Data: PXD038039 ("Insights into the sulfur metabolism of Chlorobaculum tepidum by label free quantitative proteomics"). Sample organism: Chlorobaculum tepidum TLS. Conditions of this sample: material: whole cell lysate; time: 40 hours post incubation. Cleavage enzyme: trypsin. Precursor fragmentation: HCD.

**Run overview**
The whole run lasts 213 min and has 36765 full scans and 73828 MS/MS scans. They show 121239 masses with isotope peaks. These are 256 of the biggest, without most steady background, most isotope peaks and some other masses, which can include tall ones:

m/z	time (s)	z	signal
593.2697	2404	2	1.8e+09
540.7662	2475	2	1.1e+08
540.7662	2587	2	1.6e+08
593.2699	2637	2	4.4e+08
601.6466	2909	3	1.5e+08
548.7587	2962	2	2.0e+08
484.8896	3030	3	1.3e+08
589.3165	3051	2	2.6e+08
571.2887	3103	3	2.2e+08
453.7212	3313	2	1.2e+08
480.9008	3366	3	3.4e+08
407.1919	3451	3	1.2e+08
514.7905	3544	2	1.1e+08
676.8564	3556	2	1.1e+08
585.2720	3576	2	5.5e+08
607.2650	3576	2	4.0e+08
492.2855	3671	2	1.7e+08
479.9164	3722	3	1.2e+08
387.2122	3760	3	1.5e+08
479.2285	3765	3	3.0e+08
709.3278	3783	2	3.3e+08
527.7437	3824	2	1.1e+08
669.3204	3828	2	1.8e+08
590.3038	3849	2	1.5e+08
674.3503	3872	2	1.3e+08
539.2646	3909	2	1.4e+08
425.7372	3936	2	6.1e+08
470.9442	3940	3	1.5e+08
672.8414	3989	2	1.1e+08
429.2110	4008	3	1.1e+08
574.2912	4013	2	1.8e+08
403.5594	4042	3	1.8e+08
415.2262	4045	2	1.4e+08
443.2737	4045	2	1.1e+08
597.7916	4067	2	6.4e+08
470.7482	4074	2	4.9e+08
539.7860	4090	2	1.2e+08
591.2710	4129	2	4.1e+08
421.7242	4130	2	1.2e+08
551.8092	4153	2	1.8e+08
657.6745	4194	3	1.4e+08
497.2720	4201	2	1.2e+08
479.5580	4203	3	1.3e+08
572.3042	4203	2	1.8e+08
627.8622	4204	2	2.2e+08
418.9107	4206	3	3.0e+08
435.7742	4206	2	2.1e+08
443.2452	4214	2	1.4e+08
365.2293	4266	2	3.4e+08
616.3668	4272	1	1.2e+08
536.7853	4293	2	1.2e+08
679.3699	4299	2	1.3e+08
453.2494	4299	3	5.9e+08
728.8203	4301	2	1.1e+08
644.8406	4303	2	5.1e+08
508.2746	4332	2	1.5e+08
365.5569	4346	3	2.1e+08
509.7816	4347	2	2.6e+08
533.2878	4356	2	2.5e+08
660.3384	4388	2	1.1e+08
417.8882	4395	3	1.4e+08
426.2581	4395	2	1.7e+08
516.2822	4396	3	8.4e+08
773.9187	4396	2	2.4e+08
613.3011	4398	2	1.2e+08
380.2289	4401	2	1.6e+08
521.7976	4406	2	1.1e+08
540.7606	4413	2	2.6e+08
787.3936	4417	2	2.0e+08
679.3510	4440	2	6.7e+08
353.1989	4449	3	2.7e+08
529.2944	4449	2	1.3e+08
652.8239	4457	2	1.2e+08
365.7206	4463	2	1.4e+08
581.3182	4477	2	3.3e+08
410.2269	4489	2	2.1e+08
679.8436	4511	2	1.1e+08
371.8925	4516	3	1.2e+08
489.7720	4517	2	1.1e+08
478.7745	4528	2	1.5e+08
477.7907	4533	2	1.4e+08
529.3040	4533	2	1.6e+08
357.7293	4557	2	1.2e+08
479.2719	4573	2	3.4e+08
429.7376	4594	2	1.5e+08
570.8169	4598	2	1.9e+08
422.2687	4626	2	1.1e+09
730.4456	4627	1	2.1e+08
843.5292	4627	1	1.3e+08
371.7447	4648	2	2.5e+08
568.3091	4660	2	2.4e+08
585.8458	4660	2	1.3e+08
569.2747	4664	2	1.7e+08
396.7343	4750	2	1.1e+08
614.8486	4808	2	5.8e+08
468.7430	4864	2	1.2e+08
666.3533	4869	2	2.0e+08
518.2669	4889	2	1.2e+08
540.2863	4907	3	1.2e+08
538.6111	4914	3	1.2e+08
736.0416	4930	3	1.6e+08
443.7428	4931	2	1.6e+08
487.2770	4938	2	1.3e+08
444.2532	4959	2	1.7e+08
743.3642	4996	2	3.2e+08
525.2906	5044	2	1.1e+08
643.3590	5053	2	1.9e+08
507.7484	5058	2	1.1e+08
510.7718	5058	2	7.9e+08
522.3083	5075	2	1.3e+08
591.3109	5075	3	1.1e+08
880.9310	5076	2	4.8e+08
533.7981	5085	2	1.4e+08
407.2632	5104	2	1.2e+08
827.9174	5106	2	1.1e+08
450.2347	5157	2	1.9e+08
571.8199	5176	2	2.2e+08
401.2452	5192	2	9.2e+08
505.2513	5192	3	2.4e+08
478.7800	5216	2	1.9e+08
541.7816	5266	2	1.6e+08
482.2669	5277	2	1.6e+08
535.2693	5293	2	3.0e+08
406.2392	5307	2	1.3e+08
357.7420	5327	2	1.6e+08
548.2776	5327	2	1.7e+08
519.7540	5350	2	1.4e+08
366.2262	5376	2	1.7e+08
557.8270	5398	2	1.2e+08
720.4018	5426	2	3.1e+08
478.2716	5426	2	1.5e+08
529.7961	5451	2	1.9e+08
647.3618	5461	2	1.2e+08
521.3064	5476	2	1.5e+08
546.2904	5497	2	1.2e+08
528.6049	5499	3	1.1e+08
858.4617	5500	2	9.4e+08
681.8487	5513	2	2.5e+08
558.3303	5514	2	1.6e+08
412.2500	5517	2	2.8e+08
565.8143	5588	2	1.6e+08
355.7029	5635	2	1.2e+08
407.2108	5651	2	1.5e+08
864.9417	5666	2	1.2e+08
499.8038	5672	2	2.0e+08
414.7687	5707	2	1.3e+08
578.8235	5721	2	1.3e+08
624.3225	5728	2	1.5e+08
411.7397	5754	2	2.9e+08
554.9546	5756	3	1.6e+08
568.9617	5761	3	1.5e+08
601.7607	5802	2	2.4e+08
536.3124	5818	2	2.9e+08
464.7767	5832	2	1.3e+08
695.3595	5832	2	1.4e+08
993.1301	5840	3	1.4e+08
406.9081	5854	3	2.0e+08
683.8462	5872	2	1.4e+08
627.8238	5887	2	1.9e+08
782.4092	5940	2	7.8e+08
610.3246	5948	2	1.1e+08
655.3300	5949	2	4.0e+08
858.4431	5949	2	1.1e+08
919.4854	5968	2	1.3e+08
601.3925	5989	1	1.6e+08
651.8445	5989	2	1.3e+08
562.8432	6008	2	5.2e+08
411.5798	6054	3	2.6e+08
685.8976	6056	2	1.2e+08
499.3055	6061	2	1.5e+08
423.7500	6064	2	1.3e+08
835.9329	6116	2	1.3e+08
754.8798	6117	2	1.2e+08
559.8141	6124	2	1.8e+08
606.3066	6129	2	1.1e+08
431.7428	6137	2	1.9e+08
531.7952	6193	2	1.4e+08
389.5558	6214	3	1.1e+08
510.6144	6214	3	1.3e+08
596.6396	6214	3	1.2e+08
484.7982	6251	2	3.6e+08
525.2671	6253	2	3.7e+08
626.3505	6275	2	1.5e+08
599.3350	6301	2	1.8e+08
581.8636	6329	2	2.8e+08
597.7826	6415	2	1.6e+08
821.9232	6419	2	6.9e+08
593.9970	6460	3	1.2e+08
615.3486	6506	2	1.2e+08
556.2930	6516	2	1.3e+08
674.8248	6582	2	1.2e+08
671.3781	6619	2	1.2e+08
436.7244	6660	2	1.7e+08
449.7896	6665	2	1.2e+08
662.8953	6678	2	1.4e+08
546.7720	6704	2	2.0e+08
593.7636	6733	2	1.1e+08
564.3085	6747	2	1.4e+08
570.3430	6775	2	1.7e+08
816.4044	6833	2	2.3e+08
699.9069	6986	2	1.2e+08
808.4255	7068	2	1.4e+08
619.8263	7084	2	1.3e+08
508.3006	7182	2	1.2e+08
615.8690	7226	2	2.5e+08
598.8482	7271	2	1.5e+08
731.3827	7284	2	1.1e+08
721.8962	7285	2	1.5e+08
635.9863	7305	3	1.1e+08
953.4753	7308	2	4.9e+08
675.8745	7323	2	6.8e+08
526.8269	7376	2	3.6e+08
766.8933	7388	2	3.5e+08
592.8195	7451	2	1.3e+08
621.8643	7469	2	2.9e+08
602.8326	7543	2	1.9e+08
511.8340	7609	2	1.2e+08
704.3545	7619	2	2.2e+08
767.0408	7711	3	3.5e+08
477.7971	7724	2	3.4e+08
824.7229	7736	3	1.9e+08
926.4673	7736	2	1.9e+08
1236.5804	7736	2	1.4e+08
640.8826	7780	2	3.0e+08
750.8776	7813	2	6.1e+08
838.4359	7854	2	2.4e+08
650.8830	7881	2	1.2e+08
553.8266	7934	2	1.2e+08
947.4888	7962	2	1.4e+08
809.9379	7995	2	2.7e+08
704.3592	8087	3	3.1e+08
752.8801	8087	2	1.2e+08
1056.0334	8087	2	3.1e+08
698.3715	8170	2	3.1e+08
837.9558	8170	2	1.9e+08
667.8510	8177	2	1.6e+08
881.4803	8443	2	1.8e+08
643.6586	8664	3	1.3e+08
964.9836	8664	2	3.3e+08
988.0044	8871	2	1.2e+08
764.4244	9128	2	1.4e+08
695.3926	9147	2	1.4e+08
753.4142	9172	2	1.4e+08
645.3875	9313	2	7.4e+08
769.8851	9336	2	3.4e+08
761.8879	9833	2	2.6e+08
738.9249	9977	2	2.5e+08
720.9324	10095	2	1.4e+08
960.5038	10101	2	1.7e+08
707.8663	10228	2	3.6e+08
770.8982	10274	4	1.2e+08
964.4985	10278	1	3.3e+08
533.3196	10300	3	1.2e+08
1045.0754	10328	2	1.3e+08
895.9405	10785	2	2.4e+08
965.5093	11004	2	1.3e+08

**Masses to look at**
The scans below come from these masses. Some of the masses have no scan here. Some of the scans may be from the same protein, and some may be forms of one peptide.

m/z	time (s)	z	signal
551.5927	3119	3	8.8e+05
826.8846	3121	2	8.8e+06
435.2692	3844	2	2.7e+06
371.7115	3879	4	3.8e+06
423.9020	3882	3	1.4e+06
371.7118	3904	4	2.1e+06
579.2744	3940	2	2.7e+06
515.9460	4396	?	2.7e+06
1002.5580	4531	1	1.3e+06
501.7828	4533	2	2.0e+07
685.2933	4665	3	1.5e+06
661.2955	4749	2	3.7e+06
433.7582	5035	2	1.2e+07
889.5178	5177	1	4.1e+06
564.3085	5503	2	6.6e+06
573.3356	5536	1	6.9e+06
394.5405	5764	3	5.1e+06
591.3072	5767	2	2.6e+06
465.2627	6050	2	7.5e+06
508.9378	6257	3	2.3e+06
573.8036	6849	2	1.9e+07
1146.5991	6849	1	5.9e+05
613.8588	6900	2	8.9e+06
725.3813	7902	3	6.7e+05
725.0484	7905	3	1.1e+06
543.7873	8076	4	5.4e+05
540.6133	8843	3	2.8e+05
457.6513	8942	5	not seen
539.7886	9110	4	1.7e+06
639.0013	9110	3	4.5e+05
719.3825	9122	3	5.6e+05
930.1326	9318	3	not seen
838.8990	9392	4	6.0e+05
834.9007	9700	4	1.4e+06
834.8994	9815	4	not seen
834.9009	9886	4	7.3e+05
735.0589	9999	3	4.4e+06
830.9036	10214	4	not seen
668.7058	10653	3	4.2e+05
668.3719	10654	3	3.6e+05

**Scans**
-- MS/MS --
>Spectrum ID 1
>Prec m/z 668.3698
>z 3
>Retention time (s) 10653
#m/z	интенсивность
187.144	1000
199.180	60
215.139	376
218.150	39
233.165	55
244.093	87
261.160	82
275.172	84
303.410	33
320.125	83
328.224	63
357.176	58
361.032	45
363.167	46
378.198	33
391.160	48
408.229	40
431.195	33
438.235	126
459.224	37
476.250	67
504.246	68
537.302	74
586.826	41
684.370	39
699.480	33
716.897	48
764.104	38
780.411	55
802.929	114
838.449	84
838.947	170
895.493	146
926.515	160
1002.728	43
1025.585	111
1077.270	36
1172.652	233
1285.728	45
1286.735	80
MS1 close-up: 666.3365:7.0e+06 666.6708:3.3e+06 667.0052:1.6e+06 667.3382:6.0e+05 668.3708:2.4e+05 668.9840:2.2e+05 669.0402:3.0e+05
Sequence: TLLAGDFLFVNKFVYGAK [99%]
Fragment annotation: 187.14: a2, 215.14: b2, 218.15: y2, 233.17: int. FL-CO, 244.09: int. AGD, 261.16: int. FL, 275.17: y3, 320.13: int. GDF, 328.22: b3, 357.18: int. LAGD, 391.16: int. AGDF, 408.23: int. FLF, 438.24: y4, 537.30: y5, 586.83: y10^2, 684.37: y6, 716.90: y12^2, 802.93: y14^2, 838.45: y15^2, 926.52: y8, 1025.59: y9, 1172.65: y10, 1285.73: y11

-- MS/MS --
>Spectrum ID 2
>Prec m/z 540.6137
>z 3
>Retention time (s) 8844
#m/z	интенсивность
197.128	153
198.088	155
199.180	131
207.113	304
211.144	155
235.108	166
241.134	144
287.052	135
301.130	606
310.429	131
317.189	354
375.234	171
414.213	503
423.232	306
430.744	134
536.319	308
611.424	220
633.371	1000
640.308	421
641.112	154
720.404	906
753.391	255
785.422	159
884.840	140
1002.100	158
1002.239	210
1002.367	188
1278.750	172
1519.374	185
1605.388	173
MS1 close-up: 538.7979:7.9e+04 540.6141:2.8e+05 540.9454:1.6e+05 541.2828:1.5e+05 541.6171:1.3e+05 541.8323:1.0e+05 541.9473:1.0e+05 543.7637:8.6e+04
Sequence: YHLPELM[+15.9949]SPLTFR [99%]
Fragment annotation: 211.14: int. LP, 301.13: b2, 317.19: y5^2, 414.21: b3, 423.23: y3, 536.32: y4, 633.37: y5, 640.31: b5, 720.40: y6, 753.39: b6

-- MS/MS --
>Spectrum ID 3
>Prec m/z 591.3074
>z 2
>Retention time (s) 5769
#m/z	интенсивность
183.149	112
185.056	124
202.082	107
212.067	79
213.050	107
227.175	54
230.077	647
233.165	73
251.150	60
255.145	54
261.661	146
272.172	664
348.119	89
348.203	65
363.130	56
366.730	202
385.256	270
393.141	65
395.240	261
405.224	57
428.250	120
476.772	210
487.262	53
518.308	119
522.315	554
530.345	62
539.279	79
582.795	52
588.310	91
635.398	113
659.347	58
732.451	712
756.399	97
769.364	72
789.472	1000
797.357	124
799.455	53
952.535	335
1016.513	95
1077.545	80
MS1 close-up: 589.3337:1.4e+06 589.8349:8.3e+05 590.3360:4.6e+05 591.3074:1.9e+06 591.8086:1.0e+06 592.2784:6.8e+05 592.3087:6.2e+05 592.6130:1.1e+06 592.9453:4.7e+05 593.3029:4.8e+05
Sequence: DNYGPIHIPR [99%]
Fragment annotation: 202.08: a2, 212.07: b2-H2O, 213.05: b2-NH3, 230.08: b2, 251.15: int. IH, 255.15: y2-NH3, 272.17: y2, 348.20: int. PIH, 366.73: y6^2, 385.26: y3, 393.14: b3, 395.24: y7^2, 405.22: int. GPIH, 476.77: y8^2, 522.32: y4, 582.80: precursor-NH3^2, 635.40: y5, 732.45: y6, 769.36: a7, 789.47: y7, 797.36: b7, 952.54: y8

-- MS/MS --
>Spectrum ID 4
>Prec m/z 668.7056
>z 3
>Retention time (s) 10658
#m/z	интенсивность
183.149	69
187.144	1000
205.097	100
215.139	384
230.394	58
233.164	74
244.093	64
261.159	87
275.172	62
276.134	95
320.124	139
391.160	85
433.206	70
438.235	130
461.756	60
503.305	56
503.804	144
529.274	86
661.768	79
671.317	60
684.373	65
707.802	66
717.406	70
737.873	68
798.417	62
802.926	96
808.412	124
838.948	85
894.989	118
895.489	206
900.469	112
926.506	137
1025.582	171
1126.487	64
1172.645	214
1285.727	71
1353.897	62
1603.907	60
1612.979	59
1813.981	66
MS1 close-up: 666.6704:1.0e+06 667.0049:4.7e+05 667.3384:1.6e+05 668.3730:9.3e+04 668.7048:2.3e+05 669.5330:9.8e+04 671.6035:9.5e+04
Sequence: TLLAGDFLFVNKFVYGAK at M+1 [99%]
Fragment annotation: 187.14: a2, 215.14: b2, 233.16: int. FL-CO, 244.09: int. AGD, 261.16: int. FL, 275.17: y3, 320.12: int. GDF, 391.16: int. AGDF, 433.21: int. GDFL, 438.24: y4, 684.37: y6, 802.93: y14^2, 894.99: y16^2, 895.49: y16^2 M+1, 926.51: y8, 1025.58: y9, 1172.65: y10, 1285.73: y11

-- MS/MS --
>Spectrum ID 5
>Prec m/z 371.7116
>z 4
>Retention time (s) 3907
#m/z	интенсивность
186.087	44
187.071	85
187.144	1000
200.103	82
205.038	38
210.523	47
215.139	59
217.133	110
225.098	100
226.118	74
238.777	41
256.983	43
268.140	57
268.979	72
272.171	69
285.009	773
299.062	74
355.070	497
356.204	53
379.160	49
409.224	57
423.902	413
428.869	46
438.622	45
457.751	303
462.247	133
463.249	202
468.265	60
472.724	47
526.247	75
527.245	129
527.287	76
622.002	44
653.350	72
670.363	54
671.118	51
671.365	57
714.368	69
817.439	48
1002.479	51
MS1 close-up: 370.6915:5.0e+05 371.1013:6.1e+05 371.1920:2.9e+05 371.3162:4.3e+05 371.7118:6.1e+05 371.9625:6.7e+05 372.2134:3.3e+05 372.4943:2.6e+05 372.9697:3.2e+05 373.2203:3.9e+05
Sequence: TIAQRPFGGAGRPR [90%]
Fragment annotation: 186.09: int. GGA, 187.14: a2, 200.10: int. AQ, 215.14: b2, 272.17: y2, 356.20: int. AQR, 409.22: y8^2, 423.90: y12^3, 457.75: y9^2, 468.27: y4-NH3, 527.29: y10-NH3^2, 653.35: y7-NH3, 670.36: y7, 817.44: y8

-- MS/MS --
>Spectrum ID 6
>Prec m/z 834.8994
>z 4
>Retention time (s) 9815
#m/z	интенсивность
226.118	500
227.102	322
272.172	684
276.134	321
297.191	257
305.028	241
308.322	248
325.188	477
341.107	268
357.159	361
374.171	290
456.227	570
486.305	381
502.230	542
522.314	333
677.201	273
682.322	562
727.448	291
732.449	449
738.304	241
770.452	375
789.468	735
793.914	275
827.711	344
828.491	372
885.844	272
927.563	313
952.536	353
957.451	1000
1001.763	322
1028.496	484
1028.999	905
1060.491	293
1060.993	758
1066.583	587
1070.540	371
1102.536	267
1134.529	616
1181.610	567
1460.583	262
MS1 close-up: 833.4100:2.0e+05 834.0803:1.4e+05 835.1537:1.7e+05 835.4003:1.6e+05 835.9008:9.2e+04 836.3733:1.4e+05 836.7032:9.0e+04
Relative to scan 3, this peptide measures about 2154.97 Da heavier. Recurring here: that scan's y2, y4, y6, y7 and y8.
Sequence: MPAGVPEFQIFPSM[+15.9949]SDYNKDNYGPIHIPR [98%]
Fragment annotation: 226.12: int. PAG, 227.10: int. PE, 272.17: y2, 276.13: int. FQ, 325.19: int. PAGV, 357.16: b4, 374.17: int. PEF, 456.23: b5, 502.23: int. PEFQ, 522.31: y4, 682.32: b7, 732.45: y6, 789.47: y7, 793.91: y13^2, 952.54: y8, 957.45: b9, 1028.50: y18-CH4SO^2, 1029.00: y18-CH4SO^2 M+1, 1060.49: y18^2, 1066.58: y9, 1070.54: b10, 1181.61: y10

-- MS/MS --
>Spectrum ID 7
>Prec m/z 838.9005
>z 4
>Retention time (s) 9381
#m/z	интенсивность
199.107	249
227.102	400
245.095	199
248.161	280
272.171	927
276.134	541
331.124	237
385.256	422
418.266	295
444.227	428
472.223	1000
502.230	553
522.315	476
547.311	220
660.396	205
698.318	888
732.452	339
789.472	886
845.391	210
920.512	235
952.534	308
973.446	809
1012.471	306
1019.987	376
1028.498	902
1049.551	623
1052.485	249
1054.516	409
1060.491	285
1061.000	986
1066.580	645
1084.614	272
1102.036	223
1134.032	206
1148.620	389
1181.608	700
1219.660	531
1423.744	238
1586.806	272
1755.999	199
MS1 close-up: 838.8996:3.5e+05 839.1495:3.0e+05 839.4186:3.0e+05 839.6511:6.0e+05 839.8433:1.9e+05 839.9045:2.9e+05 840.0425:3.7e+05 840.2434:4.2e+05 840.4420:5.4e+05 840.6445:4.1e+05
Against scan 6, this peptide measures about 16.00 Da heavier. The peaks in common include scan 6's y2, y4, y6, y7, y8, y9, y10 and y18^2. Shifted by that mass: that scan's b5 to 472.22, b7 to 698.32, b9 to 973.45.
Sequence: M[+15.9949]PAGVPEFQIFPSM[+15.9949]SDYNKDNYGPIHIPR [99%]
Fragment annotation: 199.11: int. PE-CO, 227.10: int. PE, 245.10: b2, 272.17: y2, 276.13: int. FQ, 385.26: y3, 444.23: a5, 472.22: b5, 502.23: int. PEFQ, 522.32: y4, 698.32: b7, 732.45: y6, 789.47: y7, 845.39: b8, 952.53: y8, 973.45: b9, 1028.50: y18-CH4SO^2, 1049.55: y9-NH3, 1060.49: y18^2, 1066.58: y9, 1102.04: y19-CH4SO^2, 1134.03: y19^2, 1181.61: y10, 1423.74: y12, 1586.81: y13

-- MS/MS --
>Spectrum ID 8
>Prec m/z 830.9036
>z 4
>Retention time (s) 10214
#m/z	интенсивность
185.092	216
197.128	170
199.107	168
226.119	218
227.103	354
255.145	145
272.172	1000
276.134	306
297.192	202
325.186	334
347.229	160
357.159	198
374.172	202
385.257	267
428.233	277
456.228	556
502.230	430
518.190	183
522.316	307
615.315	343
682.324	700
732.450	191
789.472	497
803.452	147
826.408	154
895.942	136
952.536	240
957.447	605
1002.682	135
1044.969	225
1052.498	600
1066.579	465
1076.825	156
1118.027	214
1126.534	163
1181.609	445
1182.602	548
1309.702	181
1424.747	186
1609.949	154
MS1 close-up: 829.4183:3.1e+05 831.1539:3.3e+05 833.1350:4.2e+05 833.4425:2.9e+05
Against scan 6, this peptide measures about 15.98 Da lighter. The peaks in common include scan 6's b9, y2, y4, y6, y7, y8, y9 and y10. Moved by the same mass, divided by the ion's charge: that scan's y18^2 to 1052.50.
Sequence: MPAGVPEFQIFPSMSDYNKDNYGPIHIPR [99%]
Fragment annotation: 185.09: int. PS, 197.13: int. VP, 199.11: int. PE-CO, 226.12: int. PAG, 227.10: int. PE, 255.15: y2-NH3, 272.17: y2, 276.13: int. FQ, 325.19: int. PAGV, 357.16: b4, 374.17: int. PEF, 385.26: y3, 428.23: a5, 456.23: b5, 502.23: int. PEFQ, 518.19: int. PSMSD, 522.32: y4, 615.32: int. PEFQI, 682.32: b7, 732.45: y6, 789.47: y7, 826.41: precursor-H2O^4, 952.54: y8, 957.45: b9, 1052.50: y18^2, 1066.58: y9, 1181.61: y10, 1309.70: y11

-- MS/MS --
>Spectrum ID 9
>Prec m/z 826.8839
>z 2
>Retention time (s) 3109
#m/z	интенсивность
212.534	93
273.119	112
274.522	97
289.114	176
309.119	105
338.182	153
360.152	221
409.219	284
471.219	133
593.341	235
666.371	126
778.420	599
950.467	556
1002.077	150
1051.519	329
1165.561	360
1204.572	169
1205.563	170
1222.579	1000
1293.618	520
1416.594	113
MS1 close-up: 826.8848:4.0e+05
Sequence: SSNAAGNTGDGQAIAYR [99%]
Fragment annotation: 273.12: int. SNA, 289.11: b3, 338.18: y2, 360.15: b4, 409.22: y3, 593.34: y5, 778.42: y7, 950.47: y9, 1051.52: y10, 1165.56: y11, 1204.57: y12-H2O, 1205.56: y12-NH3, 1222.58: y12, 1293.62: y13

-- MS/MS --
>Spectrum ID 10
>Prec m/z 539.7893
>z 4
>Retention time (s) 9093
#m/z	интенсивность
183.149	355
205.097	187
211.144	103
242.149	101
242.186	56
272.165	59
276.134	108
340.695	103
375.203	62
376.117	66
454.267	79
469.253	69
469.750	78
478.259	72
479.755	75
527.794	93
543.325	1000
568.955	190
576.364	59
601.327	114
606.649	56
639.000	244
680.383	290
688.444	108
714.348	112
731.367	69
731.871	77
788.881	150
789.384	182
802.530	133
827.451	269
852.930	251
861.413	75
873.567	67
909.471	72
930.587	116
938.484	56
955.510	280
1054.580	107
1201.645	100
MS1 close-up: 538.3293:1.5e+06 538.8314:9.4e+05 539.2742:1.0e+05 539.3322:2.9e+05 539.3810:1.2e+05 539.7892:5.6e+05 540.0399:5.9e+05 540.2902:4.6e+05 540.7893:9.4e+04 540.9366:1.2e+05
Sequence: AGIPLKDMEFVQFHPTGLR [99%]
Fragment annotation: 183.15: int. IP-CO, 211.14: int. IP, 242.15: b3, 242.19: int. LK, 272.17: y5^2, 276.13: int. QF, 340.70: y6^2, 375.20: int. FVQ, 376.12: int. DME, 454.27: int. PLKD, 469.75: y8-NH3^2, 478.26: y8^2, 527.79: y9^2, 543.33: y5, 568.96: y14^3, 606.65: y15^3, 639.00: y16^3, 680.38: y6, 714.35: int. PLKDME, 731.37: y12^2, 731.87: y12^2 M+1, 788.88: y13^2, 789.38: y13^2 M+1, 827.45: y7, 852.93: y14^2, 909.47: y15^2, 1054.58: y9

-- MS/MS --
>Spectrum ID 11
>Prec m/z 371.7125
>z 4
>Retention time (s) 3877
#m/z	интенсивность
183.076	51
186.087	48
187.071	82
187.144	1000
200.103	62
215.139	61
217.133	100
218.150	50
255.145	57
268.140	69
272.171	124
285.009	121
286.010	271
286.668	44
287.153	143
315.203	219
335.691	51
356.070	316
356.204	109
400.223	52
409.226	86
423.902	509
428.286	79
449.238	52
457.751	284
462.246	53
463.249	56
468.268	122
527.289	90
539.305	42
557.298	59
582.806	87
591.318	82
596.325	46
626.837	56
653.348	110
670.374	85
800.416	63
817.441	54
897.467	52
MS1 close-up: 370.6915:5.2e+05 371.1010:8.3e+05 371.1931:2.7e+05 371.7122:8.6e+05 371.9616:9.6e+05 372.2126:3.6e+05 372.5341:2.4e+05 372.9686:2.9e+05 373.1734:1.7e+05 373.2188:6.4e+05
The same precursor as scan 5. Recurring here: scan 5's b2, y2, y7, y8, y8^2, y9^2 and y12^3.
Sequence: TIAQRPFGGAGRPR [90%]
Fragment annotation: 186.09: int. GGA, 187.14: a2, 200.10: int. AQ, 215.14: b2, 255.15: y2-NH3, 272.17: y2, 335.69: y7^2, 356.20: int. AQR, 400.22: y11^3, 409.23: y8^2, 423.90: y12^3, 449.24: y9-NH3^2, 457.75: y9^2, 468.27: y4-NH3, 527.29: y10-NH3^2, 539.31: y5-NH3, 591.32: y11-NH3^2, 596.33: y6-NH3, 626.84: y12-NH3^2, 653.35: y7-NH3, 670.37: y7, 800.42: y8-NH3, 817.44: y8, 897.47: y9-NH3

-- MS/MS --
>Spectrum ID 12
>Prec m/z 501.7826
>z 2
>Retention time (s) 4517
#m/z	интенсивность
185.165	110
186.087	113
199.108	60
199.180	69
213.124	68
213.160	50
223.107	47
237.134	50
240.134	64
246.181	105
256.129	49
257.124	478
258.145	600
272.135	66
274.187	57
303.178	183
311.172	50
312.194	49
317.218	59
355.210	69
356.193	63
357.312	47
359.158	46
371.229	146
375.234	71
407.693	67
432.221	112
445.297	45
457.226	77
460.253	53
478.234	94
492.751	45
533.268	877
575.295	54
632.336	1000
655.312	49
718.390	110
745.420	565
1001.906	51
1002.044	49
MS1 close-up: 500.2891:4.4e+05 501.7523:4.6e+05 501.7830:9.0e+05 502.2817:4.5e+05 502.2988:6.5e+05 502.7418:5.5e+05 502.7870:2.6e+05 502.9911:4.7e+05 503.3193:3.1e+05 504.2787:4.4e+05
Sequence: SGLLVTEGAR [99%]
Fragment annotation: 185.17: int. LV-CO, 213.16: int. LV, 240.13: b3-H2O, 258.15: b3, 303.18: y3, 359.16: int. TEGA, 371.23: b4, 432.22: y4, 533.27: y5, 632.34: y6, 745.42: y7

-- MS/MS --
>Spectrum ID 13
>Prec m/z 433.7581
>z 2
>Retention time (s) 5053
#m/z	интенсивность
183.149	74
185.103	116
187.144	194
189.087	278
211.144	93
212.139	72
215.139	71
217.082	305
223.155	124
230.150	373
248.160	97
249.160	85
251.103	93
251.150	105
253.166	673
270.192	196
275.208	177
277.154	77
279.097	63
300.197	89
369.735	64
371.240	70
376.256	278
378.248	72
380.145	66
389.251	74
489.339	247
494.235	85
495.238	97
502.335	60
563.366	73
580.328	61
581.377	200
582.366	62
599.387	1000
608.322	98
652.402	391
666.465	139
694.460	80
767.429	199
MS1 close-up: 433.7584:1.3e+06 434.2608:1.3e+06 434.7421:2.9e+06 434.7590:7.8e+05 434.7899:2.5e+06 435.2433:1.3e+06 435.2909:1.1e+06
Sequence: HLGADLIK [90%]
Fragment annotation: 223.16: a2, 251.15: b2, 494.24: b5

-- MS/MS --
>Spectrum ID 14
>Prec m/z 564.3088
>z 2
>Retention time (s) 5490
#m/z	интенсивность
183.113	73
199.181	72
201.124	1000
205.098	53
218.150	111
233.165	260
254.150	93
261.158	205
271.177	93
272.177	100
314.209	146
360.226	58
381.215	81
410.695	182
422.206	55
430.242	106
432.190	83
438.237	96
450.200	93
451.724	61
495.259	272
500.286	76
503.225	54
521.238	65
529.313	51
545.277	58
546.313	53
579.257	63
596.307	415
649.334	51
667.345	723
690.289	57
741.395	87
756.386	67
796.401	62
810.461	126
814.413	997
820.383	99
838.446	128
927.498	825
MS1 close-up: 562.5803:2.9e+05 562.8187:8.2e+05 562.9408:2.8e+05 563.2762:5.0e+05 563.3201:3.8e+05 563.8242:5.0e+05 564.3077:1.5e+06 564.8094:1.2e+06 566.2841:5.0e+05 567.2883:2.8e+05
Sequence: TVIFATGGYAK [99%]
Fragment annotation: 183.11: b2-H2O, 201.12: b2, 218.15: y2, 314.21: b3, 381.22: y3, 438.24: y4, 495.26: y5, 596.31: y6, 649.33: y7-H2O, 667.35: y7, 796.40: y8-H2O, 814.41: y8, 927.50: y9

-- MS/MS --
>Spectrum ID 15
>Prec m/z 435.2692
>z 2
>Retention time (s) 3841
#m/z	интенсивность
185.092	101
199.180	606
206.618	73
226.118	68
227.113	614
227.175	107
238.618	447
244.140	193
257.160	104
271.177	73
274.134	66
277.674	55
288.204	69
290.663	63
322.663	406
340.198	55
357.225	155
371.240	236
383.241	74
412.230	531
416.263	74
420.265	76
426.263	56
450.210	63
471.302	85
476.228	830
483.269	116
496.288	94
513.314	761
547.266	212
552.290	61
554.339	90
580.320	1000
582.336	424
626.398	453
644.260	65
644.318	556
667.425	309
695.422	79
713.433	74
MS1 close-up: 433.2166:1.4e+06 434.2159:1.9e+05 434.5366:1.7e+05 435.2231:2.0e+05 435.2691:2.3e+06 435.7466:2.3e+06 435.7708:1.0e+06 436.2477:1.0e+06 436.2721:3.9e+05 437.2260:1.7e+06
Sequence: SRLPQIR [99%]
Fragment annotation: 227.11: b2-NH3, 244.14: b2, 257.16: y4^2, 271.18: y2-NH3, 288.20: y2, 340.20: b3-NH3, 357.23: b3, 383.24: y6-NH3^2, 416.26: y3, 426.26: precursor-H2O^2, 496.29: y4-NH3, 513.31: y4, 554.34: a5, 582.34: b5, 626.40: y5, 667.43: a6, 695.42: b6

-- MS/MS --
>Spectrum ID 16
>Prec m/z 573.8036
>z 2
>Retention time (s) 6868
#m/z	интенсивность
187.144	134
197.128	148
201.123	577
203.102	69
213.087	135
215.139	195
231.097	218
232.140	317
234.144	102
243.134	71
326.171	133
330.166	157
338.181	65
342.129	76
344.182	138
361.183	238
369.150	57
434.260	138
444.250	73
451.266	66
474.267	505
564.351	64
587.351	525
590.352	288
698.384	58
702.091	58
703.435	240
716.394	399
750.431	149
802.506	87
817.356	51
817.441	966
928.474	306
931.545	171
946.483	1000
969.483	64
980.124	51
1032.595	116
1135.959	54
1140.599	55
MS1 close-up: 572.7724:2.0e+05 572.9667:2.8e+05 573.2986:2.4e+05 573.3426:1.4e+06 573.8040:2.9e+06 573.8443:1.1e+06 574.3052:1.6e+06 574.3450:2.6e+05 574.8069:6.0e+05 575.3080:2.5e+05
Sequence: SLETEILEGR [99%]
Fragment annotation: 201.12: b2, 203.10: int. ET-CO, 213.09: int. ET-H2O, 215.14: int. LE-CO, 231.10: int. ET, 232.14: y2, 243.13: int. LE, 326.17: int. LET-H2O, 330.17: b3, 344.18: int. LET, 361.18: y3, 474.27: y4, 587.35: y5, 698.38: y6-H2O, 716.39: y6, 817.44: y7, 928.47: y8-H2O, 946.48: y8

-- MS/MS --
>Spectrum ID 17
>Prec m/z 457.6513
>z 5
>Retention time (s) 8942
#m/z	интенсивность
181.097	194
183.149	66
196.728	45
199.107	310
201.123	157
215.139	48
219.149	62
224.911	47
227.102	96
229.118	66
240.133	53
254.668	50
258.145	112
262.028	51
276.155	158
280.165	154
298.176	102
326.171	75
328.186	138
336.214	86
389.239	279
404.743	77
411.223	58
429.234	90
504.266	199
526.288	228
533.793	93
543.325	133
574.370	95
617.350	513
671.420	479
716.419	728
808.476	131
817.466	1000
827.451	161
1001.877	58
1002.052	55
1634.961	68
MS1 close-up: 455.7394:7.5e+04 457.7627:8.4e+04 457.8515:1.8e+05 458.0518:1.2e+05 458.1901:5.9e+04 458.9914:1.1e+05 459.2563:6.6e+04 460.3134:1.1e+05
Relative to scan 10, the neutral mass is about 128.09 Da heavier. Moved by the same mass, divided by the ion's charge: that scan's y5 to 671.42 (y6 here), y5^2 to 336.21 (y6^2 here), y6 to 808.48 (y7 here), y6^2 to 404.74 (y7^2 here).
Sequence: AGIPLKDMEFVQFHPTGLRK [60%] / something else [40%]
Fragment annotation: 336.21: y6^2, 404.74: y7^2, 533.79: y9-NH3^2, 574.37: y5, 671.42: y6, 808.48: y7

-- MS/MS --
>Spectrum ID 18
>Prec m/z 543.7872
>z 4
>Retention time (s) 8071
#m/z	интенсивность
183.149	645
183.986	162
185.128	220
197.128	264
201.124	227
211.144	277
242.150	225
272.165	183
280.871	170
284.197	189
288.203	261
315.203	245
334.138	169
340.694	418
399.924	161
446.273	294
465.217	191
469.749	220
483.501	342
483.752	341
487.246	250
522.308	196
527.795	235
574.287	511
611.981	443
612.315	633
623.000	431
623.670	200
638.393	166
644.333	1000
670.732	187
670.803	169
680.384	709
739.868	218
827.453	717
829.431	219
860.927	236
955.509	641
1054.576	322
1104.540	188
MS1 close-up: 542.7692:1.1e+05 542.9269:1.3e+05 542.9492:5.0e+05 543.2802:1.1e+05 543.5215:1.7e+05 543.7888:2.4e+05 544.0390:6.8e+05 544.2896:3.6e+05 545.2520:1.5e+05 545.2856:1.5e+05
Against scan 10, the neutral mass is about 15.99 Da heavier. The peaks in common include that scan's b3, y5^2, y6, y6^2, y7, y9 and y9^2. Shifted by that mass, divided by the ion's charge: scan 10's y14^2 to 860.93, y14^3 to 574.29, y15^3 to 611.98, y16^3 to 644.33.
Sequence: AGIPLKDM[+15.9949]EFVQFHPTGLR [99%]
Fragment annotation: 183.15: int. IP-CO, 211.14: int. IP, 242.15: b3, 272.17: y5^2, 288.20: y2, 340.69: y6^2, 446.27: y4, 469.75: y8-NH3^2, 483.50: y16^4, 483.75: y16^4 M+1, 527.80: y9^2, 574.29: y14^3, 611.98: y15^3, 612.32: y15^3 M+1, 644.33: y16^3, 680.38: y6, 827.45: y7, 860.93: y14^2, 955.51: y8, 1054.58: y9

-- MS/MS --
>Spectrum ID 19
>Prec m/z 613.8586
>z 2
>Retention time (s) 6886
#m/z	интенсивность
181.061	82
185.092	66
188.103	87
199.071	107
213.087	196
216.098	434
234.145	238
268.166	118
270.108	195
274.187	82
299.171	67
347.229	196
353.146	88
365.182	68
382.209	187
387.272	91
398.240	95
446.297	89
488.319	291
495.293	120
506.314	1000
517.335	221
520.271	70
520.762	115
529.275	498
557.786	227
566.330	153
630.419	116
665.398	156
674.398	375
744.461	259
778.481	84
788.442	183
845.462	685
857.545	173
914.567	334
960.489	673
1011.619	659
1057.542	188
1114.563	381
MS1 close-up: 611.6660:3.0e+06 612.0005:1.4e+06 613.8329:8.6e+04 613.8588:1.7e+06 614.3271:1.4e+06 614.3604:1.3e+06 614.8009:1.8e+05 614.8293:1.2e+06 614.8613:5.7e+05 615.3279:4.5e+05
Sequence: TNPGLNIAVLSK [99%]
Fragment annotation: 188.10: a2, 199.07: b2-NH3, 216.10: b2, 234.15: y2, 299.17: int. NIA, 347.23: y3, 353.15: b4-NH3, 382.21: int. NPGL, 398.24: int. GLNI, 446.30: y4, 495.29: int. PGLNI, 506.31: y10^2, 517.34: y5, 566.33: int. PGLNIA, 630.42: y6, 744.46: y7, 857.55: y8, 914.57: y9, 1011.62: y10
Probable second peptide in the scan: IGPDGNWTLVR (2+), giving 268.17: b3, 274.19: y2, 387.27: y3, 488.32: y4, 674.40: y5, 788.44: y6, 845.46: y7, 960.49: y8, 1057.54: y9, 1114.56: y10

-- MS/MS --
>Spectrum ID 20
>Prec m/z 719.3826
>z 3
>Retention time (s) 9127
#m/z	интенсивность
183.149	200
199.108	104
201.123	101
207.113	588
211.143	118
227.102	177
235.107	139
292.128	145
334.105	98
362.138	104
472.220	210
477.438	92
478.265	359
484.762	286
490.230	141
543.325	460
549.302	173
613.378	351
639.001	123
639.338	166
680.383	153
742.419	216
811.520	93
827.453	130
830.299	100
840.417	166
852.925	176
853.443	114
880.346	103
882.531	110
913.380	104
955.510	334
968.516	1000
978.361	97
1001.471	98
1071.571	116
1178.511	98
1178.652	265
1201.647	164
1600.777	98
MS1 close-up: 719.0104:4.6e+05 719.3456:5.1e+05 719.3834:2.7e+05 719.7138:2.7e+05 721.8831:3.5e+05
The same neutral mass as scan 10, at another charge. Recurring here: scan 10's y5, y6, y7, y8^2, y14^2 and y16^3.
Sequence: AGIPLKDMEFVQFHPTGLR [90%]
Fragment annotation: 478.27: y8^2, 543.33: y5, 639.00: y16^3, 639.34: y16^3 M+1, 680.38: y6, 827.45: y7, 852.93: y14^2, 955.51: b9, 1201.65: b11
Probable second peptide in the scan: SFGEM[+15.9949]FDFPLPEEPNVRK (3+), giving 235.11: b2, 292.13: b3, 613.38: y5, 742.42: y6, 830.30: b7, 968.52: y8, 1178.65: y10

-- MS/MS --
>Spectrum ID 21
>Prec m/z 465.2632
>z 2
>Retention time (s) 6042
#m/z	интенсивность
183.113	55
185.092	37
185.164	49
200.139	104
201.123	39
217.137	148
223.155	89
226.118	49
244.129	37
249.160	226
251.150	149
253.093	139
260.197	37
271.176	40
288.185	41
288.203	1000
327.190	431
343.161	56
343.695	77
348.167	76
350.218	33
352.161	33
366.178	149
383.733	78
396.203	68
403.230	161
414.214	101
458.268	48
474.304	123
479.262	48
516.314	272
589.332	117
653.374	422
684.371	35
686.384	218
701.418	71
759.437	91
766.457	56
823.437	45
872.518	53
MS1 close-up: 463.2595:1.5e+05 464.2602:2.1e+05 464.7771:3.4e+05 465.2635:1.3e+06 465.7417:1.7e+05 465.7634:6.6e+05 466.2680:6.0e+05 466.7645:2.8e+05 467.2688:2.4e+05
Sequence: YLHLDLR [99%]
Fragment annotation: 223.16: int. LH-CO, 249.16: a2, 251.15: int. LH, 271.18: y2-NH3, 288.20: y2, 327.19: y5^2, 366.18: int. HLD, 383.73: y6^2, 396.20: b3-H2O, 403.23: y3, 414.21: b3, 479.26: int. LHLD, 516.31: y4, 653.37: y5, 766.46: y6

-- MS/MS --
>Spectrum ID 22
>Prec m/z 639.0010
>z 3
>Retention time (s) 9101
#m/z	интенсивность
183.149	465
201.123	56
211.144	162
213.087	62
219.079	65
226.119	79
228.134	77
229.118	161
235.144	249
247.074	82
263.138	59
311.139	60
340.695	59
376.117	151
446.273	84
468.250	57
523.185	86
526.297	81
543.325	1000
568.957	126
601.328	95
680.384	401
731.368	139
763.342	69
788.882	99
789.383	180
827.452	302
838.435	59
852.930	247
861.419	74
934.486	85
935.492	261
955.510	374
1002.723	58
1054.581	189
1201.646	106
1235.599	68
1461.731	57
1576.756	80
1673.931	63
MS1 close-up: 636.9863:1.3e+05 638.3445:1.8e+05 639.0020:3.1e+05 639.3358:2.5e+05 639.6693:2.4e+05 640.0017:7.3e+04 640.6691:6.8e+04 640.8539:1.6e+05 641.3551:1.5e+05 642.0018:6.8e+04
Compared with scan 20, this peptide measures about 241.14 Da lighter. Recurring here: scan 20's y5, y6, y7 and y14^2.
Sequence: PLKDMEFVQFHPTGLR [99%]
Fragment annotation: 183.15: a2, 211.14: b2, 219.08: int. DM-CO, 228.13: int. VQ, 247.07: int. DM, 340.70: y6^2, 376.12: int. DME, 446.27: y4, 523.19: int. DMEF, 526.30: y5-NH3, 543.33: y5, 568.96: y14^3, 601.33: y10^2, 680.38: y6, 731.37: y12^2, 788.88: y13^2, 789.38: y13^2 M+1, 827.45: y7, 852.93: y14^2, 861.42: b7, 955.51: y8, 1054.58: y9, 1201.65: y10, 1461.73: y12, 1576.76: y13

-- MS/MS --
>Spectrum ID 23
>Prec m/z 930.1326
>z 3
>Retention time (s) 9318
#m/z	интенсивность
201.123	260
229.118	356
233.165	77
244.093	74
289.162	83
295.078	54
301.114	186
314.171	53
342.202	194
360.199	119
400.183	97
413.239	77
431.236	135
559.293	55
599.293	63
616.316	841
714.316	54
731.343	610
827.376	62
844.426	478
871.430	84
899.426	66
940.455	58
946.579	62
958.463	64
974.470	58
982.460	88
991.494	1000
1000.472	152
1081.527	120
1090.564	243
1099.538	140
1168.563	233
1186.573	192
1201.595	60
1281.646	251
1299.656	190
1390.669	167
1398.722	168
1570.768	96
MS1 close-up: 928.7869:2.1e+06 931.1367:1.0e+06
Sequence: DLIAYEGHTVSLVGDQVFLDGQAANR [99%]
Fragment annotation: 201.12: a2, 229.12: b2, 244.09: int. DQ, 289.16: y2, 301.11: int. GDQ, 342.20: b3, 360.20: y3, 400.18: int. VGDQ, 413.24: b4, 431.24: y4, 559.29: y5, 599.29: y6-NH3, 616.32: y6, 714.32: y7-NH3, 731.34: y7, 844.43: y8, 871.43: a8, 899.43: b8, 974.47: y9-NH3, 982.46: b9-H2O, 991.49: y9, 1000.47: b9, 1081.53: b10-H2O, 1090.56: y10, 1099.54: b10, 1168.56: b11-H2O, 1186.57: b11, 1201.60: y11-NH3, 1281.65: b12-H2O, 1299.66: b12, 1390.67: y13, 1398.72: b13, 1570.77: b15

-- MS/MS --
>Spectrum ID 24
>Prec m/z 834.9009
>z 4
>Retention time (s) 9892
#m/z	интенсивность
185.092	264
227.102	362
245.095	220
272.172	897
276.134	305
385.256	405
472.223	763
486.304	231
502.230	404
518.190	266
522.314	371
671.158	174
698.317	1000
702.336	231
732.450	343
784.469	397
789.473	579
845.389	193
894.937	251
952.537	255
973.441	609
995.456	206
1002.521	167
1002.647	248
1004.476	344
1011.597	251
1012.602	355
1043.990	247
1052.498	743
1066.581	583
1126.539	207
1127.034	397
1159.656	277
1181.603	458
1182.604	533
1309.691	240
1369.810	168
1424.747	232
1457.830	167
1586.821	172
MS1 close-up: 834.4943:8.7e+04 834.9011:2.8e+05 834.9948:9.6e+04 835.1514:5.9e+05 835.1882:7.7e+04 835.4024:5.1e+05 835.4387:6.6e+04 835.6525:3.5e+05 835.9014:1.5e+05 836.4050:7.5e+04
Same precursor as scan 6. A modification may sit on another residue here, which would move the fragments between the two sites. The peaks in common include scan 6's y2, y4, y6, y7, y8, y9 and y10.
Sequence: M[+15.9949]PAGVPEFQIFPSMSDYNKDNYGPIHIPR [99%]
Fragment annotation: 185.09: int. PS, 227.10: int. PE, 245.10: b2, 272.17: y2, 276.13: int. FQ, 385.26: y3, 472.22: b5, 502.23: int. PEFQ, 518.19: int. PSMSD, 522.31: y4, 698.32: b7, 732.45: y6, 789.47: y7, 845.39: b8, 894.94: y15^2, 952.54: y8, 973.44: b9, 995.46: y17-NH3^2, 1043.99: y18-NH3^2, 1052.50: y18^2, 1066.58: y9, 1181.60: y10, 1182.60: y10 M+1, 1309.69: y11, 1586.82: y13

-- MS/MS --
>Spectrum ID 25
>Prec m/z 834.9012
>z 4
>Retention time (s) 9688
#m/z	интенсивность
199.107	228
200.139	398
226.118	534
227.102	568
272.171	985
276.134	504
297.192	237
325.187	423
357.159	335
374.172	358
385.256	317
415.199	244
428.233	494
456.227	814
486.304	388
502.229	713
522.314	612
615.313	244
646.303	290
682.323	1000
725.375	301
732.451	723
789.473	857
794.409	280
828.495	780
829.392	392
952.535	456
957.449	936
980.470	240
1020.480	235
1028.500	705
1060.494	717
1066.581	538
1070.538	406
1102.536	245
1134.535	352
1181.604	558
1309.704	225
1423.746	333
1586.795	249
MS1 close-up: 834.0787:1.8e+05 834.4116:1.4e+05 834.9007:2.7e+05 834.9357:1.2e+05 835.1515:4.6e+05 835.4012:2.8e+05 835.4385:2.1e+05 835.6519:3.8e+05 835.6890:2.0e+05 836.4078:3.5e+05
The same precursor as scan 24, but 3 min earlier. A modification may sit on another residue here, which would move the fragments between the two sites. Shared peaks include that scan's y4, y6, y7, y8, y9, y10, y11 and y13.
Sequence: MPAGVPEFQIFPSM[+15.9949]SDYNKDNYGPIHIPR [95%] / PMAGVPEFQIFPSM[+15.9949]SDYNKDNYGPIHIPR [5%]
Two adjacent residues could be the other way round.
Fragment annotation (best match): 199.11: int. PE-CO, 226.12: int. PAG, 227.10: int. PE, 272.17: y2, 276.13: int. FQ, 325.19: int. PAGV, 357.16: b4, 374.17: int. PEF, 385.26: y3, 428.23: a5, 456.23: b5, 502.23: int. PEFQ, 522.31: y4, 615.31: int. PEFQI, 682.32: b7, 732.45: y6, 789.47: y7, 829.39: b8, 952.54: y8, 957.45: b9, 1028.50: y18-CH4SO^2, 1060.49: y18^2, 1066.58: y9, 1070.54: b10, 1181.60: y10, 1309.70: y11, 1423.75: y12, 1586.80: y13

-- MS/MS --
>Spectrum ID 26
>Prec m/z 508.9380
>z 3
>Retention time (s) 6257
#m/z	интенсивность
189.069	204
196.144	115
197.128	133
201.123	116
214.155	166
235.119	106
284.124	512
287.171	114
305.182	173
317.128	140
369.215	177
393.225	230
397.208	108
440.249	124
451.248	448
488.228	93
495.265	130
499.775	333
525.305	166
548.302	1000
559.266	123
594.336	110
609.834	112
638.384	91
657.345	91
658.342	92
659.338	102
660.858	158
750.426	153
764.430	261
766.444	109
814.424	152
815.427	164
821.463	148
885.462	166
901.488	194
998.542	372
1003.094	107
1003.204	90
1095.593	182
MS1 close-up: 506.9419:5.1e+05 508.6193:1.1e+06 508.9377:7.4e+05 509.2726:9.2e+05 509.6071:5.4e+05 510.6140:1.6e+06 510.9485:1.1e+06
Sequence: GMQLPPHAQFIGTK [99%]
Fragment annotation: 189.07: b2, 201.12: y4-NH3^2, 235.12: int. PH, 287.17: y3-H2O, 305.18: y3, 317.13: b3, 451.25: y8^2, 499.78: y9^2, 548.30: y10^2, 764.43: y7, 901.49: y8, 998.54: y9, 1095.59: y10
Probable second peptide in the scan: KLPADIAGVVAHGM[+15.9949]K (3+), giving 488.23: y4, 525.31: b5, 559.27: y5, 638.38: b6, 766.44: b8, 814.42: y8, 885.46: y9

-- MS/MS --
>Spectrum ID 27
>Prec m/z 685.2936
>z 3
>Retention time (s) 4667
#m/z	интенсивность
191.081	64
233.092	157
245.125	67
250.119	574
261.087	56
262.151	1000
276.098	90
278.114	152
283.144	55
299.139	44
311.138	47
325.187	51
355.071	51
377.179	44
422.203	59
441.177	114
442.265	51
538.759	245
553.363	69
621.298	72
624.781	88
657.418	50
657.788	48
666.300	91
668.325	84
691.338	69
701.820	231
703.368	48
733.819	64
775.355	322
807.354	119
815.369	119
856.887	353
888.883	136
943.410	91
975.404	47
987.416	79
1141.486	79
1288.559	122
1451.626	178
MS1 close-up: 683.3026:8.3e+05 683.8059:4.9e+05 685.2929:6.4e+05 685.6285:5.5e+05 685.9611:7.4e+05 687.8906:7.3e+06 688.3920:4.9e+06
Sequence: NYYFAM[+15.9949]GDNRDNSLDSR [99%]
Fragment annotation: 245.13: y2-NH3, 250.12: a2, 261.09: b2-NH3, 262.15: y2, 278.11: b2, 283.14: int. YF-CO, 311.14: int. YF, 377.18: y3, 441.18: b3, 538.76: y9^2, 624.78: y11^2, 691.34: y6, 701.82: y13-CH4SO^2, 733.82: y13^2, 775.36: y14-CH4SO^2, 807.35: y14^2, 856.89: y15-CH4SO^2, 888.88: y15^2

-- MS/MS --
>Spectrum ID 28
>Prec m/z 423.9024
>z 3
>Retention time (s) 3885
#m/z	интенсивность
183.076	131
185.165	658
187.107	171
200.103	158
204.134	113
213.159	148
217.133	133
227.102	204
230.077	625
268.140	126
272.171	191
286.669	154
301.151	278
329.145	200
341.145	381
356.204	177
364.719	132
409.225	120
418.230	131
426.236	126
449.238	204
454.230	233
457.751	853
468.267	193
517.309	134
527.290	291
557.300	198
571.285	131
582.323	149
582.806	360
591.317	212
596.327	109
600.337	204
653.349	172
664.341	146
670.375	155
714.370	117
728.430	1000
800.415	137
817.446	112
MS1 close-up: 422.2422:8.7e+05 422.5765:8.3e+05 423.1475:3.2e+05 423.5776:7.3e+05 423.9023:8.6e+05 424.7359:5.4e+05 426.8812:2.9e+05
Compared with scan 5, this peptide measures about 214.13 Da lighter. Recurring here: that scan's y2, y7, y8, y8^2 and y9^2.
Sequence: AQRPFGGAGRPR [99%]
Fragment annotation: 183.08: b2-NH3, 200.10: b2, 272.17: y2, 356.20: b3, 409.23: y8^2, 418.23: precursor-NH3^3, 449.24: y9-NH3^2, 457.75: y9^2, 468.27: y4-NH3, 527.29: y10-NH3^2, 582.32: b5-H2O, 591.32: y11-NH3^2, 596.33: y6-NH3, 653.35: y7-NH3, 670.38: y7, 714.37: b7, 800.42: y8-NH3, 817.45: y8

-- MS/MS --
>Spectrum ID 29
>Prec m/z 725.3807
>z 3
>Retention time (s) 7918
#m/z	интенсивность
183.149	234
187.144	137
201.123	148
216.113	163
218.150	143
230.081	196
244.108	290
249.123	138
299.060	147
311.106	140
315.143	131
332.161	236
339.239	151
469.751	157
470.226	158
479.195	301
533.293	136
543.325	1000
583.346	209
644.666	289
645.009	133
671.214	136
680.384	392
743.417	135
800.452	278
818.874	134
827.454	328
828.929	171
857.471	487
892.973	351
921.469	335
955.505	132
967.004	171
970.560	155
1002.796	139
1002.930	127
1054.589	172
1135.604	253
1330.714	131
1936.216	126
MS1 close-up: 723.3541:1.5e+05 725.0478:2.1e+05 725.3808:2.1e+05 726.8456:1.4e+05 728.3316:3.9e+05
Sequence: AGIPLKDM[+15.9949]EFVQFHPTGLR at M+2 [90%]
Fragment annotation: 339.24: int. PLK, 469.75: y8-NH3^2, 543.33: y5, 680.38: y6, 827.45: y7, 955.51: y8, 1054.59: y9, 1330.71: y11

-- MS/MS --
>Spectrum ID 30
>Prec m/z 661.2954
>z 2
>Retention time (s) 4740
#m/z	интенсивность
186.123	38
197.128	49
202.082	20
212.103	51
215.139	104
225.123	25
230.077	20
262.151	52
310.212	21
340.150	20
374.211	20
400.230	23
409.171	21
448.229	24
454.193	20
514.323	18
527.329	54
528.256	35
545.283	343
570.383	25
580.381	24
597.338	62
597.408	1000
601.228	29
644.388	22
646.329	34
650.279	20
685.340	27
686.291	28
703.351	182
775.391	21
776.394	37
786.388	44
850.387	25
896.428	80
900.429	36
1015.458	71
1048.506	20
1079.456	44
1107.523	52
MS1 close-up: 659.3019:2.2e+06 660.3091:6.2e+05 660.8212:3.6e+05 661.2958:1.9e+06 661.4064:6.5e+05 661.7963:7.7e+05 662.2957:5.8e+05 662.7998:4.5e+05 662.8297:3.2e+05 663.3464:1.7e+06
Sequence: ELDNM[+15.9949]GTPWSR [99%]
Fragment annotation: 215.14: a2, 225.12: b2-H2O, 262.15: y2, 340.15: b3-H2O, 448.23: y3, 454.19: b4-H2O, 528.26: y4-NH3, 545.28: y4, 601.23: b5-H2O, 646.33: y5, 685.34: y6-H2O, 703.35: y6, 786.39: y7-CH4SO, 850.39: y7, 900.43: y8-CH4SO, 1015.46: y9-CH4SO, 1079.46: y9

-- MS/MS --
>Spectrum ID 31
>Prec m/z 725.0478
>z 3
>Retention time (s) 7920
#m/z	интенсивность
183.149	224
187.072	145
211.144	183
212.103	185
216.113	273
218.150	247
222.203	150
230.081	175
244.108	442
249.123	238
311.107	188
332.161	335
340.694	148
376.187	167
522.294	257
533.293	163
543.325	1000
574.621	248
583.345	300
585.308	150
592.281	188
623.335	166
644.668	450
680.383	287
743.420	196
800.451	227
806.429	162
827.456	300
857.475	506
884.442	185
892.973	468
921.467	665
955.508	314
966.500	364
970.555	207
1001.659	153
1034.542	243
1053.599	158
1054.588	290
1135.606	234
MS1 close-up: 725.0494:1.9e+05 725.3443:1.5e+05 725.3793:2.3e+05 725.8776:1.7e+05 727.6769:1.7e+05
Sequence: AGIPLKDM[+15.9949]EFVQFHPTGLR at M+1 [90%]
Fragment annotation: 340.69: y6^2, 376.19: int. EFV, 543.33: y5, 680.38: y6, 827.46: y7, 955.51: y8, 1054.59: y9

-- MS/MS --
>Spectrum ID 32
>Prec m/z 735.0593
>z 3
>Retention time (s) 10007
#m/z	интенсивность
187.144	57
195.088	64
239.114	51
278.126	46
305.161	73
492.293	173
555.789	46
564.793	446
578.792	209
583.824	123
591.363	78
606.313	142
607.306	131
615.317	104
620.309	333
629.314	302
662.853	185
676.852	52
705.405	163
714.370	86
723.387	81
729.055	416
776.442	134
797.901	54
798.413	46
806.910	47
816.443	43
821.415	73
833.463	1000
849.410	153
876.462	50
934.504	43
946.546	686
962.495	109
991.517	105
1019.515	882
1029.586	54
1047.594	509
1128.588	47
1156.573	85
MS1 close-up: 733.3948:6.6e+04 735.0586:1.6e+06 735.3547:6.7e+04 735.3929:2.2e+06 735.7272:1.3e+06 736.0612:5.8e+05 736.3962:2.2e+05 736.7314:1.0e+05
Sequence: YGTLREELGHTLGANVGIFR [99%]
Fragment annotation: 195.09: int. GH, 239.11: int. HT, 305.16: y2-NH3, 492.29: y4, 578.79: b10^2, 583.82: y11-H2O^2, 591.36: y5, 620.31: b11-H2O^2, 629.31: b11^2, 676.85: b12-H2O^2, 705.41: y6, 714.37: b13^2, 729.06: precursor-H2O^3, 776.44: y7, 797.90: b15-H2O^2, 798.41: y15-NH3^2, 806.91: b15^2, 816.44: y8-NH3, 821.42: a7, 833.46: y8, 849.41: b7, 876.46: y16-NH3^2, 934.50: a8, 946.55: y9, 962.50: b8, 991.52: a9, 1019.52: b9, 1029.59: y10-H2O, 1047.59: y10, 1156.57: b10

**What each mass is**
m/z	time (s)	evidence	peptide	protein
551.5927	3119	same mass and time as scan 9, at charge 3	SSNAAGNTGDGQAIAYR	succinate dehydrogenase (Q8KAV9)
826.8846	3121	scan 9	SSNAAGNTGDGQAIAYR	succinate dehydrogenase (Q8KAV9)
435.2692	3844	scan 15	SRLPQIR	succinate dehydrogenase (Q8KAV9)
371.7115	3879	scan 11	TIAQRPFGGAGRPR	succinate dehydrogenase (Q8KAV9)
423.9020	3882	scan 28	AQRPFGGAGRPR	succinate dehydrogenase (Q8KAV9)
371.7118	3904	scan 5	TIAQRPFGGAGRPR	succinate dehydrogenase (Q8KAV9)
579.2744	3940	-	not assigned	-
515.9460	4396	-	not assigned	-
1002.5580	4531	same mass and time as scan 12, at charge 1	SGLLVTEGAR	succinate dehydrogenase (Q8KAV9)
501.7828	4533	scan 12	SGLLVTEGAR	succinate dehydrogenase (Q8KAV9)
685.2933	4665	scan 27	NYYFAM[+15.9949]GDNRDNSLDSR	lepB
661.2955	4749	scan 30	ELDNM[+15.9949]GTPWSR	succinate dehydrogenase (Q8KAV9)
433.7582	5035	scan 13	HLGADLIK	succinate dehydrogenase (Q8KAV9)
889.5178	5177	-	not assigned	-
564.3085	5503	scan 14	TVIFATGGYAK	succinate dehydrogenase (Q8KAV9)
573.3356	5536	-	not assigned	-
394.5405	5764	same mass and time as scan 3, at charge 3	DNYGPIHIPR	lepB
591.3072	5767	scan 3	DNYGPIHIPR	lepB
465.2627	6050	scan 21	YLHLDLR	succinate dehydrogenase (Q8KAV9)
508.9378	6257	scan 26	GMQLPPHAQFIGTK	lepB
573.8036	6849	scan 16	SLETEILEGR	succinate dehydrogenase (Q8KAV9)
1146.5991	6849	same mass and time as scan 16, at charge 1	SLETEILEGR	succinate dehydrogenase (Q8KAV9)
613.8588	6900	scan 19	TNPGLNIAVLSK	succinate dehydrogenase (Q8KAV9)
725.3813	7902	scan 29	AGIPLKDM[+15.9949]EFVQFHPTGLR at M+2	succinate dehydrogenase (Q8KAV9)
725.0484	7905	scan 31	AGIPLKDM[+15.9949]EFVQFHPTGLR at M+1	succinate dehydrogenase (Q8KAV9)
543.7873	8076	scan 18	AGIPLKDM[+15.9949]EFVQFHPTGLR	succinate dehydrogenase (Q8KAV9)
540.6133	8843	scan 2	YHLPELM[+15.9949]SPLTFR	Ribosomal RNA small subunit methyltransferase E (Q8KAZ3)
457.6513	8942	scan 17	AGIPLKDMEFVQFHPTGLRK (uncertain)	succinate dehydrogenase (Q8KAV9), if the peptide is right
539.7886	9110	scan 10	AGIPLKDMEFVQFHPTGLR	succinate dehydrogenase (Q8KAV9)
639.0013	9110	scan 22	PLKDMEFVQFHPTGLR	succinate dehydrogenase (Q8KAV9)
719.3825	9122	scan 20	AGIPLKDMEFVQFHPTGLR	succinate dehydrogenase (Q8KAV9)
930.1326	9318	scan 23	DLIAYEGHTVSLVGDQVFLDGQAANR	lepB
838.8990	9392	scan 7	M[+15.9949]PAGVPEFQIFPSM[+15.9949]SDYNKDNYGPIHIPR	lepB
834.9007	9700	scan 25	MPAGVPEFQIFPSM[+15.9949]SDYNKDNYGPIHIPR	lepB
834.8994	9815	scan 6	MPAGVPEFQIFPSM[+15.9949]SDYNKDNYGPIHIPR	lepB
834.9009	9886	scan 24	M[+15.9949]PAGVPEFQIFPSMSDYNKDNYGPIHIPR	lepB
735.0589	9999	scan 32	YGTLREELGHTLGANVGIFR	succinate dehydrogenase (Q8KAV9)
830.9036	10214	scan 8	MPAGVPEFQIFPSMSDYNKDNYGPIHIPR	lepB
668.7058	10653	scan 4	TLLAGDFLFVNKFVYGAK at M+1	lepB
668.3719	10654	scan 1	TLLAGDFLFVNKFVYGAK	lepB

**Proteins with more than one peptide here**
- Scans 1, 3, 4, 6, 7, 8, 23, 24, 25, 26 and 27: 6 peptides of Signal peptidase I (lepB, Q8KCH1). These scans cover residues 52-69, 126-168, 185-210 and 216-232 of its 280 residues.
- Scans 5, 9, 10, 11, 12, 13, 14, 15, 16, 18, 19, 20, 21, 22, 28, 29, 30, 31 and 32: 14 peptides of succinate dehydrogenase (CT2042, Q8KAV9). These scans cover residues 25-36, 97-107, 112-125, 188-198, 204-239, 241-250, 284-293, 302-323 and 438-457 of its 567 residues. Scan 17 may belong here too.